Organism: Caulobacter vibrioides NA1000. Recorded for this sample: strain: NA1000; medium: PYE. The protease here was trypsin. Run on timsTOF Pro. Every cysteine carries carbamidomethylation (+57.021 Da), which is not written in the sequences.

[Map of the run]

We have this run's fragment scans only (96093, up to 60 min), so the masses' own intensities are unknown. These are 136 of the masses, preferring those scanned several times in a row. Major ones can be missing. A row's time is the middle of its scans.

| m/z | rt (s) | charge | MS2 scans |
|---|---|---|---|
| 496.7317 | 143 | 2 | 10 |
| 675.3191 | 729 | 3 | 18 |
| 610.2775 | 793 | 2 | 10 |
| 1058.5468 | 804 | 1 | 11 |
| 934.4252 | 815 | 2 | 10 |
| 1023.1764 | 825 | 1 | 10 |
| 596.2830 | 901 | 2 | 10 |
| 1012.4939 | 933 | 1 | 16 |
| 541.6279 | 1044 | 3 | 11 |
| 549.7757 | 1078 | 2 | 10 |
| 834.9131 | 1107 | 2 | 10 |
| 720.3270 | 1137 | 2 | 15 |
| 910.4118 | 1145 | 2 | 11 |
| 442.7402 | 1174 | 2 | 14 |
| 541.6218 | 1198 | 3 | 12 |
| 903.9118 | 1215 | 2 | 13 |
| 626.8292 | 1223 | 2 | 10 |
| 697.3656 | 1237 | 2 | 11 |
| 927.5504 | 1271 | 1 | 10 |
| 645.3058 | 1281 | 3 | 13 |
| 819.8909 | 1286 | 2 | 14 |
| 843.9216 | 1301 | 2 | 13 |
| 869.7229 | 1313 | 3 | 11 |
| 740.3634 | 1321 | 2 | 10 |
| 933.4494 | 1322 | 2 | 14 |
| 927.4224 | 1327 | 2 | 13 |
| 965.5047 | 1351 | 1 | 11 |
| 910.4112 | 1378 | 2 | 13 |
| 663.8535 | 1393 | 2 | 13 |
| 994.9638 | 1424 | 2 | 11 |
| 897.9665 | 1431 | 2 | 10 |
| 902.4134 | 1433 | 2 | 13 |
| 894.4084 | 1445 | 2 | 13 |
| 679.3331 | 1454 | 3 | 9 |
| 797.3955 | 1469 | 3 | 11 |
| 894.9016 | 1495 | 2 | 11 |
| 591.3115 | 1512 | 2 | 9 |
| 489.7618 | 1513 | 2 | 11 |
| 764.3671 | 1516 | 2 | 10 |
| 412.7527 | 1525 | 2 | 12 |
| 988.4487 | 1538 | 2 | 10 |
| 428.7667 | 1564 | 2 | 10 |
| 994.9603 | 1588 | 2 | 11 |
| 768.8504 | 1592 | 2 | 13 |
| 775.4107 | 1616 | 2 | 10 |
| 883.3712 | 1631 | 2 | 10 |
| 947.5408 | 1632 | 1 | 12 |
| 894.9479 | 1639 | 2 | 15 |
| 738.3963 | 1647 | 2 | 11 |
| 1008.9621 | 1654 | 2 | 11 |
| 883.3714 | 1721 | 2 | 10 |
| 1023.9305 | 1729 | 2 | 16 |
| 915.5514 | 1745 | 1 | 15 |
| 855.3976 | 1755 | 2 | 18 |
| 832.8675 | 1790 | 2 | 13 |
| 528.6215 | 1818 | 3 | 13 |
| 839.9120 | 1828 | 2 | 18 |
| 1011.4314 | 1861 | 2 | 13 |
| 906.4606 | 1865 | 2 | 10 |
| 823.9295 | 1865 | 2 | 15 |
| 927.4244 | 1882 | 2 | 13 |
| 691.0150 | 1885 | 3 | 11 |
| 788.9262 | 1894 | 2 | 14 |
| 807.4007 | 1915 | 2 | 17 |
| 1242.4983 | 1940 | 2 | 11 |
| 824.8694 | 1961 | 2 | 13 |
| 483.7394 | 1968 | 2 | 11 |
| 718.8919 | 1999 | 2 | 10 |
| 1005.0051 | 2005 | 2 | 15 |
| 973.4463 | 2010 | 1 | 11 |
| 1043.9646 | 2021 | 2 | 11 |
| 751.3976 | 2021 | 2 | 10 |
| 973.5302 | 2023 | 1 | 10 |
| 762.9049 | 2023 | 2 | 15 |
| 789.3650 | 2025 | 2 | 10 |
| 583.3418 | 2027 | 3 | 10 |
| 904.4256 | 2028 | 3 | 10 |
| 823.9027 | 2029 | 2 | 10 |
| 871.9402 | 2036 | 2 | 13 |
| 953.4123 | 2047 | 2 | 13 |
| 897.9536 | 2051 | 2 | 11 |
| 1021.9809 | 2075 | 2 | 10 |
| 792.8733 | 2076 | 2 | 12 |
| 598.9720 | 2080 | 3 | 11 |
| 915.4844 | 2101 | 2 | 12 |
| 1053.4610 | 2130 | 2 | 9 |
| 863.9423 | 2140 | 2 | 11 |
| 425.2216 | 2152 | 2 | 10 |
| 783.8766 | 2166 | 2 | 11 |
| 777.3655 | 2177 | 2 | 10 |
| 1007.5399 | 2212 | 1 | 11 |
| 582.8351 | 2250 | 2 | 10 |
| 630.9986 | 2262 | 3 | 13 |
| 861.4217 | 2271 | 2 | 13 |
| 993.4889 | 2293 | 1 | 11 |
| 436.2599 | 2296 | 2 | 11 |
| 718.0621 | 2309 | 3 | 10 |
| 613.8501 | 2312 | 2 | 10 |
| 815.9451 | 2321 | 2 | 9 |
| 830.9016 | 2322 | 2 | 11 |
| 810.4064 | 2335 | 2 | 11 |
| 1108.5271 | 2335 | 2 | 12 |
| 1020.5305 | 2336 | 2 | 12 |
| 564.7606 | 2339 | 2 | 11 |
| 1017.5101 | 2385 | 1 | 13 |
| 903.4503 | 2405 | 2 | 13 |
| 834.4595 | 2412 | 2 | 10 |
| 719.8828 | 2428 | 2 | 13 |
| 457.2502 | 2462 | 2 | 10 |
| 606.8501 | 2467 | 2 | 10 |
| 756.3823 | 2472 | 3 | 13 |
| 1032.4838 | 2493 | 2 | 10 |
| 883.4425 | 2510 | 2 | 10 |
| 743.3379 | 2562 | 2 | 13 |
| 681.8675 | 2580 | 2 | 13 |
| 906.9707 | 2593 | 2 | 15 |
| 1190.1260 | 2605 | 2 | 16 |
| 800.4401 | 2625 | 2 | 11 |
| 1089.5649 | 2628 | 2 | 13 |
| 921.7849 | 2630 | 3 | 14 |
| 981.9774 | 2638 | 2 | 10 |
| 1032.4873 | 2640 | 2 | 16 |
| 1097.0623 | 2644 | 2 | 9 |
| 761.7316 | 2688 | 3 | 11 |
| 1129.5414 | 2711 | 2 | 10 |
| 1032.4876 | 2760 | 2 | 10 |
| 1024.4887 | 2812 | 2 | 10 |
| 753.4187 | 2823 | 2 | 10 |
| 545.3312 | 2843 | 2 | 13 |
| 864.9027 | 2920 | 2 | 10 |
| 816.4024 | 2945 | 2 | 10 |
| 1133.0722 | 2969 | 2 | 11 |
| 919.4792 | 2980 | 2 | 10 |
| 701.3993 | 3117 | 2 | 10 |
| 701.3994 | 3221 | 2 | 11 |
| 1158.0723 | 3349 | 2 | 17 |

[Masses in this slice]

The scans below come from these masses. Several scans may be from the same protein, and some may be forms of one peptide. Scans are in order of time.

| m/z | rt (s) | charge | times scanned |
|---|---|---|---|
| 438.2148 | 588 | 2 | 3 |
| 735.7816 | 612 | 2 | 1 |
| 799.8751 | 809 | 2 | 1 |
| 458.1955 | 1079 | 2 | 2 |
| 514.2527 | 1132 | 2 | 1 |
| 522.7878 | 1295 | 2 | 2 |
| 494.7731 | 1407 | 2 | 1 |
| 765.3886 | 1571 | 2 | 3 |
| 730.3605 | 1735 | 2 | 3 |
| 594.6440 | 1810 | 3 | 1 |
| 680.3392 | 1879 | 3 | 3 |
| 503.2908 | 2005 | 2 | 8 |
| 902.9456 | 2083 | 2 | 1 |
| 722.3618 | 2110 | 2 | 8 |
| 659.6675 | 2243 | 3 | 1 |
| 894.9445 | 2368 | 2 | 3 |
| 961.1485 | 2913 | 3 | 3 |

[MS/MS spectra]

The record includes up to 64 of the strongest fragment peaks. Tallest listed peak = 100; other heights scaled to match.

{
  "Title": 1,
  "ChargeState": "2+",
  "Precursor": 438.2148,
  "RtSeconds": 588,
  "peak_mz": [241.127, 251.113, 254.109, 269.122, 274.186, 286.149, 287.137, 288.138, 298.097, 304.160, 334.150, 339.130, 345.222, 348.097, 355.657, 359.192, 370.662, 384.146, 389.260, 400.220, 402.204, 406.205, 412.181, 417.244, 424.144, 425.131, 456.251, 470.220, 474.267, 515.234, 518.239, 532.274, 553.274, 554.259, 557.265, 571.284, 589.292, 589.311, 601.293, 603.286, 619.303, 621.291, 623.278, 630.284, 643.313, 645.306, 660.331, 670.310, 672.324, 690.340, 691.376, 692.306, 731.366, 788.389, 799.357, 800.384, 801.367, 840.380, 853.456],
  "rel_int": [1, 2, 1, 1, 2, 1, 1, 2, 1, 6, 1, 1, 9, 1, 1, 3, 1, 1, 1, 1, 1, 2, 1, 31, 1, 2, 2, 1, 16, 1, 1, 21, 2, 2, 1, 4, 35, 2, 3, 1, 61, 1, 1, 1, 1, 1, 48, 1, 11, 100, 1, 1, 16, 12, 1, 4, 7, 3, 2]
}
Fragment annotation:
b4-H2O	269.122
y2	274.186
y5-H2O 2+	286.149
b4	287.137
y3	345.222
b5-H2O	384.146
y4-H2O	456.251
y4	474.267
y5-H2O	571.284
y5	589.292
y6	660.331
y7	731.366
y8	788.389
Match: SGAADEAVR, 0.99
Protein: Serine--tRNA ligase (serS, B8GX53)

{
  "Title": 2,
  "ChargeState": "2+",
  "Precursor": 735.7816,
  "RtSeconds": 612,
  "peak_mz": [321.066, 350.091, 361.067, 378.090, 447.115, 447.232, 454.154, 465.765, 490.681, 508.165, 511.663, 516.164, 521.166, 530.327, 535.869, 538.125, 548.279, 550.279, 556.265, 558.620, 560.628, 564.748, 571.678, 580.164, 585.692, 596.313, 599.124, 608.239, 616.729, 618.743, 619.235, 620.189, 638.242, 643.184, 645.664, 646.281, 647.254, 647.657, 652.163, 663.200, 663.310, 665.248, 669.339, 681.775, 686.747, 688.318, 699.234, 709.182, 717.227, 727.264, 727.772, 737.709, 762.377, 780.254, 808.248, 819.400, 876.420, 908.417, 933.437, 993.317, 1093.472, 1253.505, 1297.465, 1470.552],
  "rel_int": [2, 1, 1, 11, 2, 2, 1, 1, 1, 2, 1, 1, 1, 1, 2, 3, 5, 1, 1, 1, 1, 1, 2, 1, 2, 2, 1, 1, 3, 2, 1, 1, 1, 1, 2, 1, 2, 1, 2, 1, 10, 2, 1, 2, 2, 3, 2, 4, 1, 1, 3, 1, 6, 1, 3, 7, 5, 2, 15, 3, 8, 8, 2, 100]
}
Fragment annotation:
a3	350.091
b3	378.090
y4	447.232
b4	538.125
y5	548.279
y12-NH3 2+	618.743
y6-NH3	646.281
y13-NH3 2+	647.254
b6	652.163
y6	663.310
b7	709.182
precursor-NH3 2+	727.264
y7	762.377
b8	808.248
y8	819.400
y9	876.420
y10	933.437
y11	1093.472
y12	1253.505
precursor	1470.552
Match: CGCCGGGVDTGNTR, 0.99
Protein: MarR-family transcriptional regulator (CCNA_03210, A0A0H3CE90)

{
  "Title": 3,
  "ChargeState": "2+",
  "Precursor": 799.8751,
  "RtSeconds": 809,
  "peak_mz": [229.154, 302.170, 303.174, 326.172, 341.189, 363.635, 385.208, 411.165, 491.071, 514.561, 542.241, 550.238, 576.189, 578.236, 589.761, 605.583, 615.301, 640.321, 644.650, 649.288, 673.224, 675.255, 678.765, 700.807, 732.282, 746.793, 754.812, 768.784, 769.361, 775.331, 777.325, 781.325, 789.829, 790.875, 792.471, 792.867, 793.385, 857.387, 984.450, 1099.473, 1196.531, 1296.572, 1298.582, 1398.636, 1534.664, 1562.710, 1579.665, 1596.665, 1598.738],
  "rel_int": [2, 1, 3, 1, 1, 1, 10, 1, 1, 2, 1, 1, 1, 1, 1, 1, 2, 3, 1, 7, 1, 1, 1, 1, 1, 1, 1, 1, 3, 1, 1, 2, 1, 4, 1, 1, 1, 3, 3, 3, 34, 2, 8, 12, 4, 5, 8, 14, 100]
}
Fragment annotation:
b3	302.170
y2	303.174
b4-H2O	385.208
y9 2+	550.238
y10-H2O 2+	589.761
b6	615.301
y5	640.321
y11 2+	649.288
y6	769.361
precursor-H2O 2+	790.875
y8	984.450
y9	1099.473
y10	1196.531
b12	1296.572
y12	1398.636
precursor	1598.738
Match: SITTPDQSEAEHQR, 0.99
Protein: Serine--tRNA ligase (serS, B8GX53)

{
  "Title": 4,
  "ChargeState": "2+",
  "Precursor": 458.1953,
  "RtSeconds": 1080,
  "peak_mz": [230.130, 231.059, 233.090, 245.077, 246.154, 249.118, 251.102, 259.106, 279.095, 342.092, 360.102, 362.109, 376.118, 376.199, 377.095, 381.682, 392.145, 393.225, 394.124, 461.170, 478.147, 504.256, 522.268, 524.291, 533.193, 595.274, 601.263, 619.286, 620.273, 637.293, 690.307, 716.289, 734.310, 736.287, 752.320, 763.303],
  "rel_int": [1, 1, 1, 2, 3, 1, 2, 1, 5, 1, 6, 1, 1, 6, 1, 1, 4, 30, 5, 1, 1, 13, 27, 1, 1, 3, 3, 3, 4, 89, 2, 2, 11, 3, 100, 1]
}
Fragment annotation:
DD internal	231.059
DE internal	245.077
y2	246.154
a2	251.102
b2	279.095
DDE-H2O internal	342.092
DDE internal	360.102
b3-H2O	376.118
y3-NH3	376.199
DEF internal	392.145
y3	393.225
b3	394.124
y4-H2O	504.256
y4	522.268
y5-H2O	619.286
y5-NH3	620.273
y5	637.293
y6-H2O	734.310
y6	752.320
Match: YDDEFAR, 0.99
Protein: Serine--tRNA ligase (serS, B8GX53)

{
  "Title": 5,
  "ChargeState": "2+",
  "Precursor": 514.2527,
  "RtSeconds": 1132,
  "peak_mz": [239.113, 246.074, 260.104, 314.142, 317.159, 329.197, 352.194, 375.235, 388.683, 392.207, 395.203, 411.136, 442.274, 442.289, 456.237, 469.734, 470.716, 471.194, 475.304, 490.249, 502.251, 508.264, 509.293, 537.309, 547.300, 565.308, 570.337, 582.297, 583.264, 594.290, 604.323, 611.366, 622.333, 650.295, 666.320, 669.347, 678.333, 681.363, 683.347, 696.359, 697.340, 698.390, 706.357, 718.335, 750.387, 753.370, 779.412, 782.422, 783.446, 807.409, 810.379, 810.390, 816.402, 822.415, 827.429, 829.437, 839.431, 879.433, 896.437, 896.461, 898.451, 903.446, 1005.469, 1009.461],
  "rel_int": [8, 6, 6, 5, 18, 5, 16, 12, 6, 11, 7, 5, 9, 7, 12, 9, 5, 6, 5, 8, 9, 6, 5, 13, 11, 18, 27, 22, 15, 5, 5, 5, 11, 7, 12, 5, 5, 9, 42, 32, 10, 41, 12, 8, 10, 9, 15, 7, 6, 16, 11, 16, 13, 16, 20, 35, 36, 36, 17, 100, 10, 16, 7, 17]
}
Fragment annotation:
GVTH internal	395.203
b10 2+	469.734
y6	582.297
b6	583.264
y7-NH3	666.320
b7-H2O	678.333
y7	683.347
b7	696.359
b8	753.370
y8	782.422
b9	810.390
y9-NH3	822.415
y9	839.431
y10-NH3	879.433
y10	896.461
Match: MGGVTHIGGQA, 0.99
Protein: Serine--tRNA ligase (serS, B8GX53)

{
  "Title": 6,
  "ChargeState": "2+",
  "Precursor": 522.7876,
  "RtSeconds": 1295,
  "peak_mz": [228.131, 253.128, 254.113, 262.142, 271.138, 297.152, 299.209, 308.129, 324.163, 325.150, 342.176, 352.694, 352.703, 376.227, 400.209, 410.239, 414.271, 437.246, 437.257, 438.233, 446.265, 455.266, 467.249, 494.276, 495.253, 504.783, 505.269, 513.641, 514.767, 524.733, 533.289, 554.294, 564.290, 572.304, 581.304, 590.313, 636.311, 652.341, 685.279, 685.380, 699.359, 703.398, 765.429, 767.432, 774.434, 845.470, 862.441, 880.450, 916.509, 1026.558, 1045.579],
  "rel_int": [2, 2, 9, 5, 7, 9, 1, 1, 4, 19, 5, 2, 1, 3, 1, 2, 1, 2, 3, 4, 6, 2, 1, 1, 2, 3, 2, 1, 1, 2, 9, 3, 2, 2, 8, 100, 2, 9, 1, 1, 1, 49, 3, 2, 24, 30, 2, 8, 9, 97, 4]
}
Fragment annotation:
b3-H2O	253.128
b3-NH3	254.113
y2	262.142
b3	271.138
b4-H2O	324.163
b4-NH3	325.150
b4	342.176
b5-H2O	437.246
b5-NH3	438.233
y4	446.265
b5	455.266
b6-H2O	494.276
b6-NH3	495.253
y5	533.289
y6-H2O	572.304
b7-H2O	581.304
y6	590.313
b8-H2O	652.341
y7-H2O	685.380
y7	703.398
b9-H2O	765.429
y8	774.434
y9	845.470
b10-H2O	880.450
y10	916.509
Match: QAAAIGSALDK, 0.99
Protein: Serine--tRNA ligase (serS, B8GX53)

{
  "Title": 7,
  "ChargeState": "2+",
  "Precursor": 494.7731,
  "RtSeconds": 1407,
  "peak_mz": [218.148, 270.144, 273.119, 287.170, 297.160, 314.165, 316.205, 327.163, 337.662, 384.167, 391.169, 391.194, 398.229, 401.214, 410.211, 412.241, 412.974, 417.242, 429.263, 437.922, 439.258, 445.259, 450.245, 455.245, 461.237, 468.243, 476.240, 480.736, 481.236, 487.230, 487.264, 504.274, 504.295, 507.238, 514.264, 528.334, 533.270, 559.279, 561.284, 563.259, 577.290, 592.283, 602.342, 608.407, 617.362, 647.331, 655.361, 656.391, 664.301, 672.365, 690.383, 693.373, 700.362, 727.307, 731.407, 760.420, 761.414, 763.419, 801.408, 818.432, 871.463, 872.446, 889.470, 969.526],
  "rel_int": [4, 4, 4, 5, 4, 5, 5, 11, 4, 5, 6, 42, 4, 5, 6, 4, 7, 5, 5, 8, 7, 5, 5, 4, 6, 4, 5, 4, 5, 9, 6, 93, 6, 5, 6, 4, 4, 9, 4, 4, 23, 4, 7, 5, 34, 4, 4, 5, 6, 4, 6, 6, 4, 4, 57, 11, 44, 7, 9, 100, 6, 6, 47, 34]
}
Fragment annotation:
y2-NH3	273.119
y3	391.194
y7-NH3 2+	401.214
b5-NH3	468.243
y4	504.274
y5	617.362
y6	731.407
y7-NH3	801.408
y7	818.432
y8-H2O	871.463
y8-NH3	872.446
y8	889.470
Match: VASNILTDR, 0.99
Protein: MarR-family transcriptional regulator (CCNA_03210, A0A0H3CE90)

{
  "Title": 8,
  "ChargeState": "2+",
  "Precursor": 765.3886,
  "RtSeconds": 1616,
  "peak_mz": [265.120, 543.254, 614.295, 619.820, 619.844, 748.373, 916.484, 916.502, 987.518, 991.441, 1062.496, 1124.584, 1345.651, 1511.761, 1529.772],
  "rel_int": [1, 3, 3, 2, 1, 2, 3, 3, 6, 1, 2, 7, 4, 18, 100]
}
Fragment annotation:
a2	265.120
b4	543.254
b5	614.295
y8	916.484
y9	987.518
y10	1124.584
precursor	1529.772
Match: EYIHASVQNALER, 0.90
Protein: Serine--tRNA ligase (serS, B8GX53)

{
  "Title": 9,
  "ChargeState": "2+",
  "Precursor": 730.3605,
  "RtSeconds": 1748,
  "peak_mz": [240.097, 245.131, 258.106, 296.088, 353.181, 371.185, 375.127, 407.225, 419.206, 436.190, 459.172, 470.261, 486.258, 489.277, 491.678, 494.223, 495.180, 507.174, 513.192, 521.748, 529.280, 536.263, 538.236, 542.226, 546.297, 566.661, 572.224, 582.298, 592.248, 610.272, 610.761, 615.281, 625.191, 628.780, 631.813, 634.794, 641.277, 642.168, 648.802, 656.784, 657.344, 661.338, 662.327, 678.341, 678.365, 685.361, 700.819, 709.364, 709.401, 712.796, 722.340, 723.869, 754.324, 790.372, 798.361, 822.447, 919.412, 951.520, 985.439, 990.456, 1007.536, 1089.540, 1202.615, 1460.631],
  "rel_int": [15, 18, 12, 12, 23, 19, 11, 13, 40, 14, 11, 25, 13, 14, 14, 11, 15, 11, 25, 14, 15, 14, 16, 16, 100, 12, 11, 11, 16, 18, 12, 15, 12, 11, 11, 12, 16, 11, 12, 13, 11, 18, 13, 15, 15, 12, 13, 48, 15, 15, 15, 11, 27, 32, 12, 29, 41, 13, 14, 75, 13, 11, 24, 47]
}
Fragment annotation:
b2-H2O	240.097
b2	258.106
b3-H2O	353.181
b3	371.185
y3	419.206
AEEE internal	459.172
b4	470.261
y9-H2O 2+	536.263
y5	661.338
y6	790.372
y7	919.412
y8	990.456
y9	1089.540
y10	1202.615
Match: EQLVAEEELPM(ox)R, 0.99
Protein: Serine--tRNA ligase (serS, B8GX53)

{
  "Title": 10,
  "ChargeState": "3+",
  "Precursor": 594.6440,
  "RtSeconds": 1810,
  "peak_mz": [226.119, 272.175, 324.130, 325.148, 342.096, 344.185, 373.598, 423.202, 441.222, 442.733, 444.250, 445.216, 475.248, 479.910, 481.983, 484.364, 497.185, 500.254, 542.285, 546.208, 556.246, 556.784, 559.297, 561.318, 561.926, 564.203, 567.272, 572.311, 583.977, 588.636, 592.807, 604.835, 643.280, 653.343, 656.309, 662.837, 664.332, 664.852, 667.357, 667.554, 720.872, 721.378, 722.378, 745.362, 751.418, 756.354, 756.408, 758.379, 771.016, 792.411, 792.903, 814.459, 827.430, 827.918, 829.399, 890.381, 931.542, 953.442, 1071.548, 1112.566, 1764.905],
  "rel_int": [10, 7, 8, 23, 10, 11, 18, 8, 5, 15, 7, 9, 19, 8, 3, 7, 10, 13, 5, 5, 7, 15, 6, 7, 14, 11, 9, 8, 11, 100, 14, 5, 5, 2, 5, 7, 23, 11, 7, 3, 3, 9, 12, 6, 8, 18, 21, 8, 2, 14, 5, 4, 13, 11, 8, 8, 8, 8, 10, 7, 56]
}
Fragment annotation:
b4-NH3	325.148
y3-H2O	423.202
y3	441.222
y7 2+	442.733
y8 2+	500.254
y4	556.246
y9 2+	556.784
b12-H2O 2+	561.318
precursor-H2O 3+	588.636
b13-H2O 2+	604.835
y5	643.280
b14-NH3 2+	662.837
y12 2+	664.332
y13 2+	720.872
y6	756.354
y16 2+	827.430
y9	1112.566
Match: QAAAIGSALDKLSDEHR, 0.99
Protein: Serine--tRNA ligase (serS, B8GX53)

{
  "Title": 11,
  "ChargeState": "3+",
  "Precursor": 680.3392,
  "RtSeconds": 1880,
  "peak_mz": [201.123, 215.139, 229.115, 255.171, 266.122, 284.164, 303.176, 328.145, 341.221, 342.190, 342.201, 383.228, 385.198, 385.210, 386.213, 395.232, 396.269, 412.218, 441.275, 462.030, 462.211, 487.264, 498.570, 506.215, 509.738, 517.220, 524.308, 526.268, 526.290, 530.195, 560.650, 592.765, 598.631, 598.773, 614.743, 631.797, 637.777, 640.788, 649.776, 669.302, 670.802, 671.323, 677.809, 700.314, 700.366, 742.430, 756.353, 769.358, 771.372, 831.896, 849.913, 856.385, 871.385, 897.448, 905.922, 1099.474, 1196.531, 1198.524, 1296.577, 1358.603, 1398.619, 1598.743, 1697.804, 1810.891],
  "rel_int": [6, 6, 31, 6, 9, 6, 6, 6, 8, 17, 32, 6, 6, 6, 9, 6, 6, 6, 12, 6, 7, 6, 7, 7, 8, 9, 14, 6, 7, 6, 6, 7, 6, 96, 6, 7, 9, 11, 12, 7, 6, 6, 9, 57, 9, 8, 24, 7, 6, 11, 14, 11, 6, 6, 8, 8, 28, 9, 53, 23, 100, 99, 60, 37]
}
Relative to scan 3, the neutral mass is about 440.26 Da heavier. Shared peaks include that scan's y2, y6, y9, y10 and y12. Shifted by that mass: that scan's b3 to 742.430 (b7 here).
Fragment annotation:
a2	201.123
IT internal	215.139
b2	229.115
HQ internal	266.122
y2	303.176
b3	342.201
b4	441.275
y10 2+	598.773
y11-NH3 2+	640.788
b7	742.430
y13 2+	756.353
y6	769.358
y7	856.385
y16-NH3 2+	897.448
y9	1099.474
y10	1196.531
y12	1398.619
y14	1598.743
y15	1697.804
y16	1810.891
Match: VELVSITTPDQSEAEHQR, 0.99
Protein: Serine--tRNA ligase (serS, B8GX53)

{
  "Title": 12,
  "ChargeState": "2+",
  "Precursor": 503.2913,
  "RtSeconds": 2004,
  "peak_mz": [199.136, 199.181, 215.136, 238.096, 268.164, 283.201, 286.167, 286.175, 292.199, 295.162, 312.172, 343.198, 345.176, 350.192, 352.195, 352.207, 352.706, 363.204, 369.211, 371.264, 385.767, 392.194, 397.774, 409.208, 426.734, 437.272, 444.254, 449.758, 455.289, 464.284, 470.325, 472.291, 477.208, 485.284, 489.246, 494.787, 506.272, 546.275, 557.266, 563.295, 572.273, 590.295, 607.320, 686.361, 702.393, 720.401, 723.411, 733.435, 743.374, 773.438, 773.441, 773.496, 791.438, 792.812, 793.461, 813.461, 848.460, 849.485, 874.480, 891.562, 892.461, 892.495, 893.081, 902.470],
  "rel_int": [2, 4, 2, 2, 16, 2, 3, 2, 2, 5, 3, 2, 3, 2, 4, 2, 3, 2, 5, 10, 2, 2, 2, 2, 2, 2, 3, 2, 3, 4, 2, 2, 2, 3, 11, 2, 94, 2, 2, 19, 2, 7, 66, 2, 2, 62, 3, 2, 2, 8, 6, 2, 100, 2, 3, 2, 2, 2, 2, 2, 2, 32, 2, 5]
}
Fragment annotation:
b2	215.136
b3-H2O	268.164
b3	286.175
y5-H2O 2+	295.162
y6-NH3 2+	352.195
y3-NH3	392.194
y4-NH3	489.246
y4	506.272
y5-NH3	590.295
y5	607.320
y6-H2O	702.393
y6	720.401
y7-H2O	773.438
y7	791.438
b8-H2O	813.461
y8-H2O	874.480
y8	892.495
Match: LTALTPSFR, 0.99
Protein: Serine--tRNA ligase (serS, B8GX53)

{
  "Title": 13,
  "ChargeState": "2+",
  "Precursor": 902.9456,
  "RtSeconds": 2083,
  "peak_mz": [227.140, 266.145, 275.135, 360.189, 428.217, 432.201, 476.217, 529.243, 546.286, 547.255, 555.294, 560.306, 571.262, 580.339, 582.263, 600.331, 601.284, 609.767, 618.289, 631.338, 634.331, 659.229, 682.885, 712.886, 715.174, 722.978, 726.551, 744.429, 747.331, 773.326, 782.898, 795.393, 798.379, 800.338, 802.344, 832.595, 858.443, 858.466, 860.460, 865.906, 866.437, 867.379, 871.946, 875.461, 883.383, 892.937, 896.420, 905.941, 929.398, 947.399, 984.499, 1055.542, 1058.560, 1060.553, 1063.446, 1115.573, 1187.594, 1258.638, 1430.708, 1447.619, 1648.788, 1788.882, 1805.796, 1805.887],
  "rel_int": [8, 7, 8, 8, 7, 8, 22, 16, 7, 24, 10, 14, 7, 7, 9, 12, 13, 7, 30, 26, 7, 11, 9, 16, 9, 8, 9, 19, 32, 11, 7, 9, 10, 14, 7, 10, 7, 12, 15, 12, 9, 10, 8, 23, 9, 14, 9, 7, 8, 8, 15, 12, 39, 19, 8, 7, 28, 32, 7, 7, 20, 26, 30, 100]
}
Fragment annotation:
AENL internal	428.217
b5	476.217
b6-H2O	529.243
b6	547.255
y5	560.306
b7	618.289
y6	631.338
y7	744.429
b8	747.331
y8	858.466
y17-NH3 2+	865.906
b10-H2O	929.398
b10	947.399
y10	1058.560
y11	1187.594
y12	1258.638
y14	1430.708
y16	1648.788
Match: GVM(ox)ATAAEAENLADGQLK, 0.99
Protein: Serine--tRNA ligase (serS, B8GX53)

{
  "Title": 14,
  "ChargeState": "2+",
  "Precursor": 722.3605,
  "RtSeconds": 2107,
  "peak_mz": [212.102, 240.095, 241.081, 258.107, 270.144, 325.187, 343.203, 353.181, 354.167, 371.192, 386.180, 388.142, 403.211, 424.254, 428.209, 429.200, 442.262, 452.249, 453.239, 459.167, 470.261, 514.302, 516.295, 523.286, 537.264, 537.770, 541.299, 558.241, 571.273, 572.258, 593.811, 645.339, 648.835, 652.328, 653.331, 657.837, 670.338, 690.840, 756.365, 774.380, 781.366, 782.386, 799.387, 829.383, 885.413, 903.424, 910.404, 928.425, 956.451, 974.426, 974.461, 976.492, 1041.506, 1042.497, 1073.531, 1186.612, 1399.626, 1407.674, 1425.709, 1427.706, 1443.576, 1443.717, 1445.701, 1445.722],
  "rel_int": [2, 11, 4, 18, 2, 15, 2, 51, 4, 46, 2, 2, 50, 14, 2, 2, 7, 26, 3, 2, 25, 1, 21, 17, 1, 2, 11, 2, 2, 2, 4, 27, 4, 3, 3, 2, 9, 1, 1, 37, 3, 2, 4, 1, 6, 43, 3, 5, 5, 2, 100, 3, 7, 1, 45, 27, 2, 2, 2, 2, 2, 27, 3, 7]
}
Relative to scan 9, the neutral mass is about 16.00 Da lighter. Shared peaks include scan 9's b2, b3 and b4. Moved by the same mass: scan 9's y3 to 403.211, y5 to 645.339, y6 to 774.380, y7 to 903.424, y8 to 974.461.
Fragment annotation:
b2-H2O	240.095
b2-NH3	241.081
b2	258.107
b3-H2O	353.181
b3-NH3	354.167
b3	371.192
y3-NH3	386.180
y3	403.211
VAEE internal	429.200
a4	442.262
b4-H2O	452.249
b4-NH3	453.239
b4	470.261
y4	516.295
b5-H2O	523.286
y9 2+	537.264
b5	541.299
y10 2+	593.811
y5	645.339
y11-H2O 2+	648.835
b6-H2O	652.328
y11 2+	657.837
b6	670.338
y6-H2O	756.365
y6	774.380
b7-H2O	781.366
b7	799.387
y7-H2O	885.413
y7	903.424
b8-H2O	910.404
b8	928.425
y8-H2O	956.451
y8	974.461
b9	1041.506
y9	1073.531
y10	1186.612
precursor	1443.717
Match: EQLVAEEELPMR, 0.99
Protein: Serine--tRNA ligase (serS, B8GX53)

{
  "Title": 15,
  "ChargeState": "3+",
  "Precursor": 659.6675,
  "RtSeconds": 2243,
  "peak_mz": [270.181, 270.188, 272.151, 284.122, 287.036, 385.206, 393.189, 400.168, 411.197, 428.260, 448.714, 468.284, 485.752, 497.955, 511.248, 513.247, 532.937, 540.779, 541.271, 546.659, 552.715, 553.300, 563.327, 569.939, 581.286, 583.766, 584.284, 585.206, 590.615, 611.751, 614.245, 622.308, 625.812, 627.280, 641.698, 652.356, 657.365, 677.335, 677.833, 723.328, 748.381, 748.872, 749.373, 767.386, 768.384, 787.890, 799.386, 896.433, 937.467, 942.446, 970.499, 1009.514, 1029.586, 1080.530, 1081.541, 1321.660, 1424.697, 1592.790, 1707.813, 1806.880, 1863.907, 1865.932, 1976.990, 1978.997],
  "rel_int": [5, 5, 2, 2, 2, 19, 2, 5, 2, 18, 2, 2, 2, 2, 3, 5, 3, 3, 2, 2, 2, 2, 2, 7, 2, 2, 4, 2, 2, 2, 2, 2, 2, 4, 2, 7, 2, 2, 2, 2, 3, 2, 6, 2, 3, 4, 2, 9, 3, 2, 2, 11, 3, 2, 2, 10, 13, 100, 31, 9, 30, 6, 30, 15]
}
Fragment annotation:
b3	270.181
b4	385.206
PAAC internal	400.168
y4	428.260
y8 2+	448.714
PAACL internal	513.247
y10 2+	540.779
b6	553.300
y16 3+	569.939
PAACLA internal	584.284
y6	652.356
y12 2+	677.335
y12 2+ iso1	677.833
y14 2+	748.381
y7-H2O	749.373
y7	767.386
y15-H2O 2+	787.890
y8	896.433
y9	1009.514
y10	1080.530
y10 iso1	1081.541
y13	1424.697
y15	1592.790
y16	1707.813
y17	1806.880
y18	1863.907
precursor	1976.990
Match: IGVDPAACLALEDSHPGVR, 0.99
Protein: Phosphatase/phosphohexomutase family protein (CCNA_02181, A0A0H3C8E9)

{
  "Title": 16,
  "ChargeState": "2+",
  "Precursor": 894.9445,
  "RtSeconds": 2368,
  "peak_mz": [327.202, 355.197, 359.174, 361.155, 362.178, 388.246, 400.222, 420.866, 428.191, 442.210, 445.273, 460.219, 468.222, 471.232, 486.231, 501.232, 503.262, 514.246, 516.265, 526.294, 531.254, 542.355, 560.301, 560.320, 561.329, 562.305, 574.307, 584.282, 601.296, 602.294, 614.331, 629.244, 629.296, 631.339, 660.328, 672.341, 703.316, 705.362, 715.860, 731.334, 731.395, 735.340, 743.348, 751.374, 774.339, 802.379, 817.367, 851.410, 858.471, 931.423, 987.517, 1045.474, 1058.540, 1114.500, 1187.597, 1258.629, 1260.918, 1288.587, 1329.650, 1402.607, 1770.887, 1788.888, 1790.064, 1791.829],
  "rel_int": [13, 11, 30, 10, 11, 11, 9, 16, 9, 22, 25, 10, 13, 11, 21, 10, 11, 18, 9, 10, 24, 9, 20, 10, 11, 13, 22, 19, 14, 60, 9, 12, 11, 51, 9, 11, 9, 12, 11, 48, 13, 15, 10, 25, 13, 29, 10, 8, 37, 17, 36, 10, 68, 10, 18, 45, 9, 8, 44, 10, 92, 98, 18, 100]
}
Compared with scan 13, the neutral mass is about 16.00 Da lighter. Shared peaks include scan 13's y5, y6, y8, y10, y11 and y12. Shifted by that mass: that scan's b5 to 460.219, b6 to 531.254, b7 to 602.294, b8 to 731.334.
Fragment annotation:
b4	359.174
b5-H2O	442.210
y4	445.273
b5	460.219
a6	503.262
b6	531.254
y5	560.301
b7-H2O	584.282
b7	602.294
y6	631.339
y14 2+	715.860
b8	731.334
y15 2+	751.374
b9	802.379
y8	858.471
b10	931.423
y9	987.517
b11	1045.474
y10	1058.540
y11	1187.597
y12	1258.629
y13	1329.650
Match: GVMATAAEAENLADGQLK, 0.99
Protein: Serine--tRNA ligase (serS, B8GX53)

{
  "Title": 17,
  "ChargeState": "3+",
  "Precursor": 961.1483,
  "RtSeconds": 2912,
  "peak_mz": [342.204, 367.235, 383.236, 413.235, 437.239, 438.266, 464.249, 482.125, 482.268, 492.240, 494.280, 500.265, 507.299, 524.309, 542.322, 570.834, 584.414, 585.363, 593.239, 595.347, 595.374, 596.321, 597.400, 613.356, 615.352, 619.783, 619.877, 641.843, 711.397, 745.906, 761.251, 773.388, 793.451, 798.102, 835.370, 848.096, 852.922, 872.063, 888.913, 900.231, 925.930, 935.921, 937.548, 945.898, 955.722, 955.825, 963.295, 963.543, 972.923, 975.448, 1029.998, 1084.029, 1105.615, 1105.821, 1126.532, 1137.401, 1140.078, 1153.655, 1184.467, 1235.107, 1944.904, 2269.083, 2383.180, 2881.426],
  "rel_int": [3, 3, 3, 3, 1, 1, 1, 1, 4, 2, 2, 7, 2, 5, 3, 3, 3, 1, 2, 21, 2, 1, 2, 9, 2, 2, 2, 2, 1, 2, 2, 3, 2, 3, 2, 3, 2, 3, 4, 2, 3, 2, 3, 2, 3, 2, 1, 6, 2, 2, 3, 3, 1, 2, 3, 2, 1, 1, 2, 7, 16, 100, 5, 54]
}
Fragment annotation:
b3	342.204
b4	413.235
b5-H2O	482.268
b5	500.265
a6	585.363
b6-H2O	595.347
b6	613.356
y16 2+	888.913
b9	937.548
b11	1105.615
y21-NH3 2+	1126.532
y23 2+	1235.107
y18	1944.904
y21	2269.083
precursor	2881.426
Match: DLLASLPNIPAPEVPAGEDEHGNLEQR, 0.60
Protein: Serine--tRNA ligase (serS, B8GX53), if the peptide is right

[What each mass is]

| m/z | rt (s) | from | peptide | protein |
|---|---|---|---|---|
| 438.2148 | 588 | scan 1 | SGAADEAVR | serS |
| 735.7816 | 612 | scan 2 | CGCCGGGVDTGNTR | MarR-family transcriptional regulator (A0A0H3CE90) |
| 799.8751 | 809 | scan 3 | SITTPDQSEAEHQR | serS |
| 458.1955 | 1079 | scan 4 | YDDEFAR | serS |
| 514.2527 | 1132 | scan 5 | MGGVTHIGGQA | serS |
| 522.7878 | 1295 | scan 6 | QAAAIGSALDK | serS |
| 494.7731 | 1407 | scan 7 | VASNILTDR | MarR-family transcriptional regulator (A0A0H3CE90) |
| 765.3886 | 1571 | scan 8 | EYIHASVQNALER | serS |
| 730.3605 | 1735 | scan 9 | EQLVAEEELPM(ox)R | serS |
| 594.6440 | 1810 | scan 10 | QAAAIGSALDKLSDEHR | serS |
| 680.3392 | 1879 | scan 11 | VELVSITTPDQSEAEHQR | serS |
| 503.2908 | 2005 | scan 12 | LTALTPSFR | serS |
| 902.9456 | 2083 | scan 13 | GVM(ox)ATAAEAENLADGQLK | serS |
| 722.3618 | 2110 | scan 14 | EQLVAEEELPMR | serS |
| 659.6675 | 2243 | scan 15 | IGVDPAACLALEDSHPGVR | Phosphatase/phosphohexomutase family protein (A0A0H3C8E9) |
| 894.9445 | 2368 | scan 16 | GVMATAAEAENLADGQLK | serS |
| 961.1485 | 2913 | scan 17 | DLLASLPNIPAPEVPAGEDEHGNLEQR (uncertain) | serS, if the peptide is right |

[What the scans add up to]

- Scans 1, 3, 4, 5, 6, 8, 9, 10, 11, 12, 13, 14 and 16: 11 peptides of Serine--tRNA ligase (serS, B8GX53). These scans cover residues 24-32, 82-99, 234-257, 267-279, 297-317, 339-356 and 472-482 of its 482 residues. Scan 17 may belong here too.
- Scans 2 and 7: 2 peptides of MarR-family transcriptional regulator (CCNA_03210, A0A0H3CE90). These scans cover residues 219-227 and 299-312 of its 317 residues.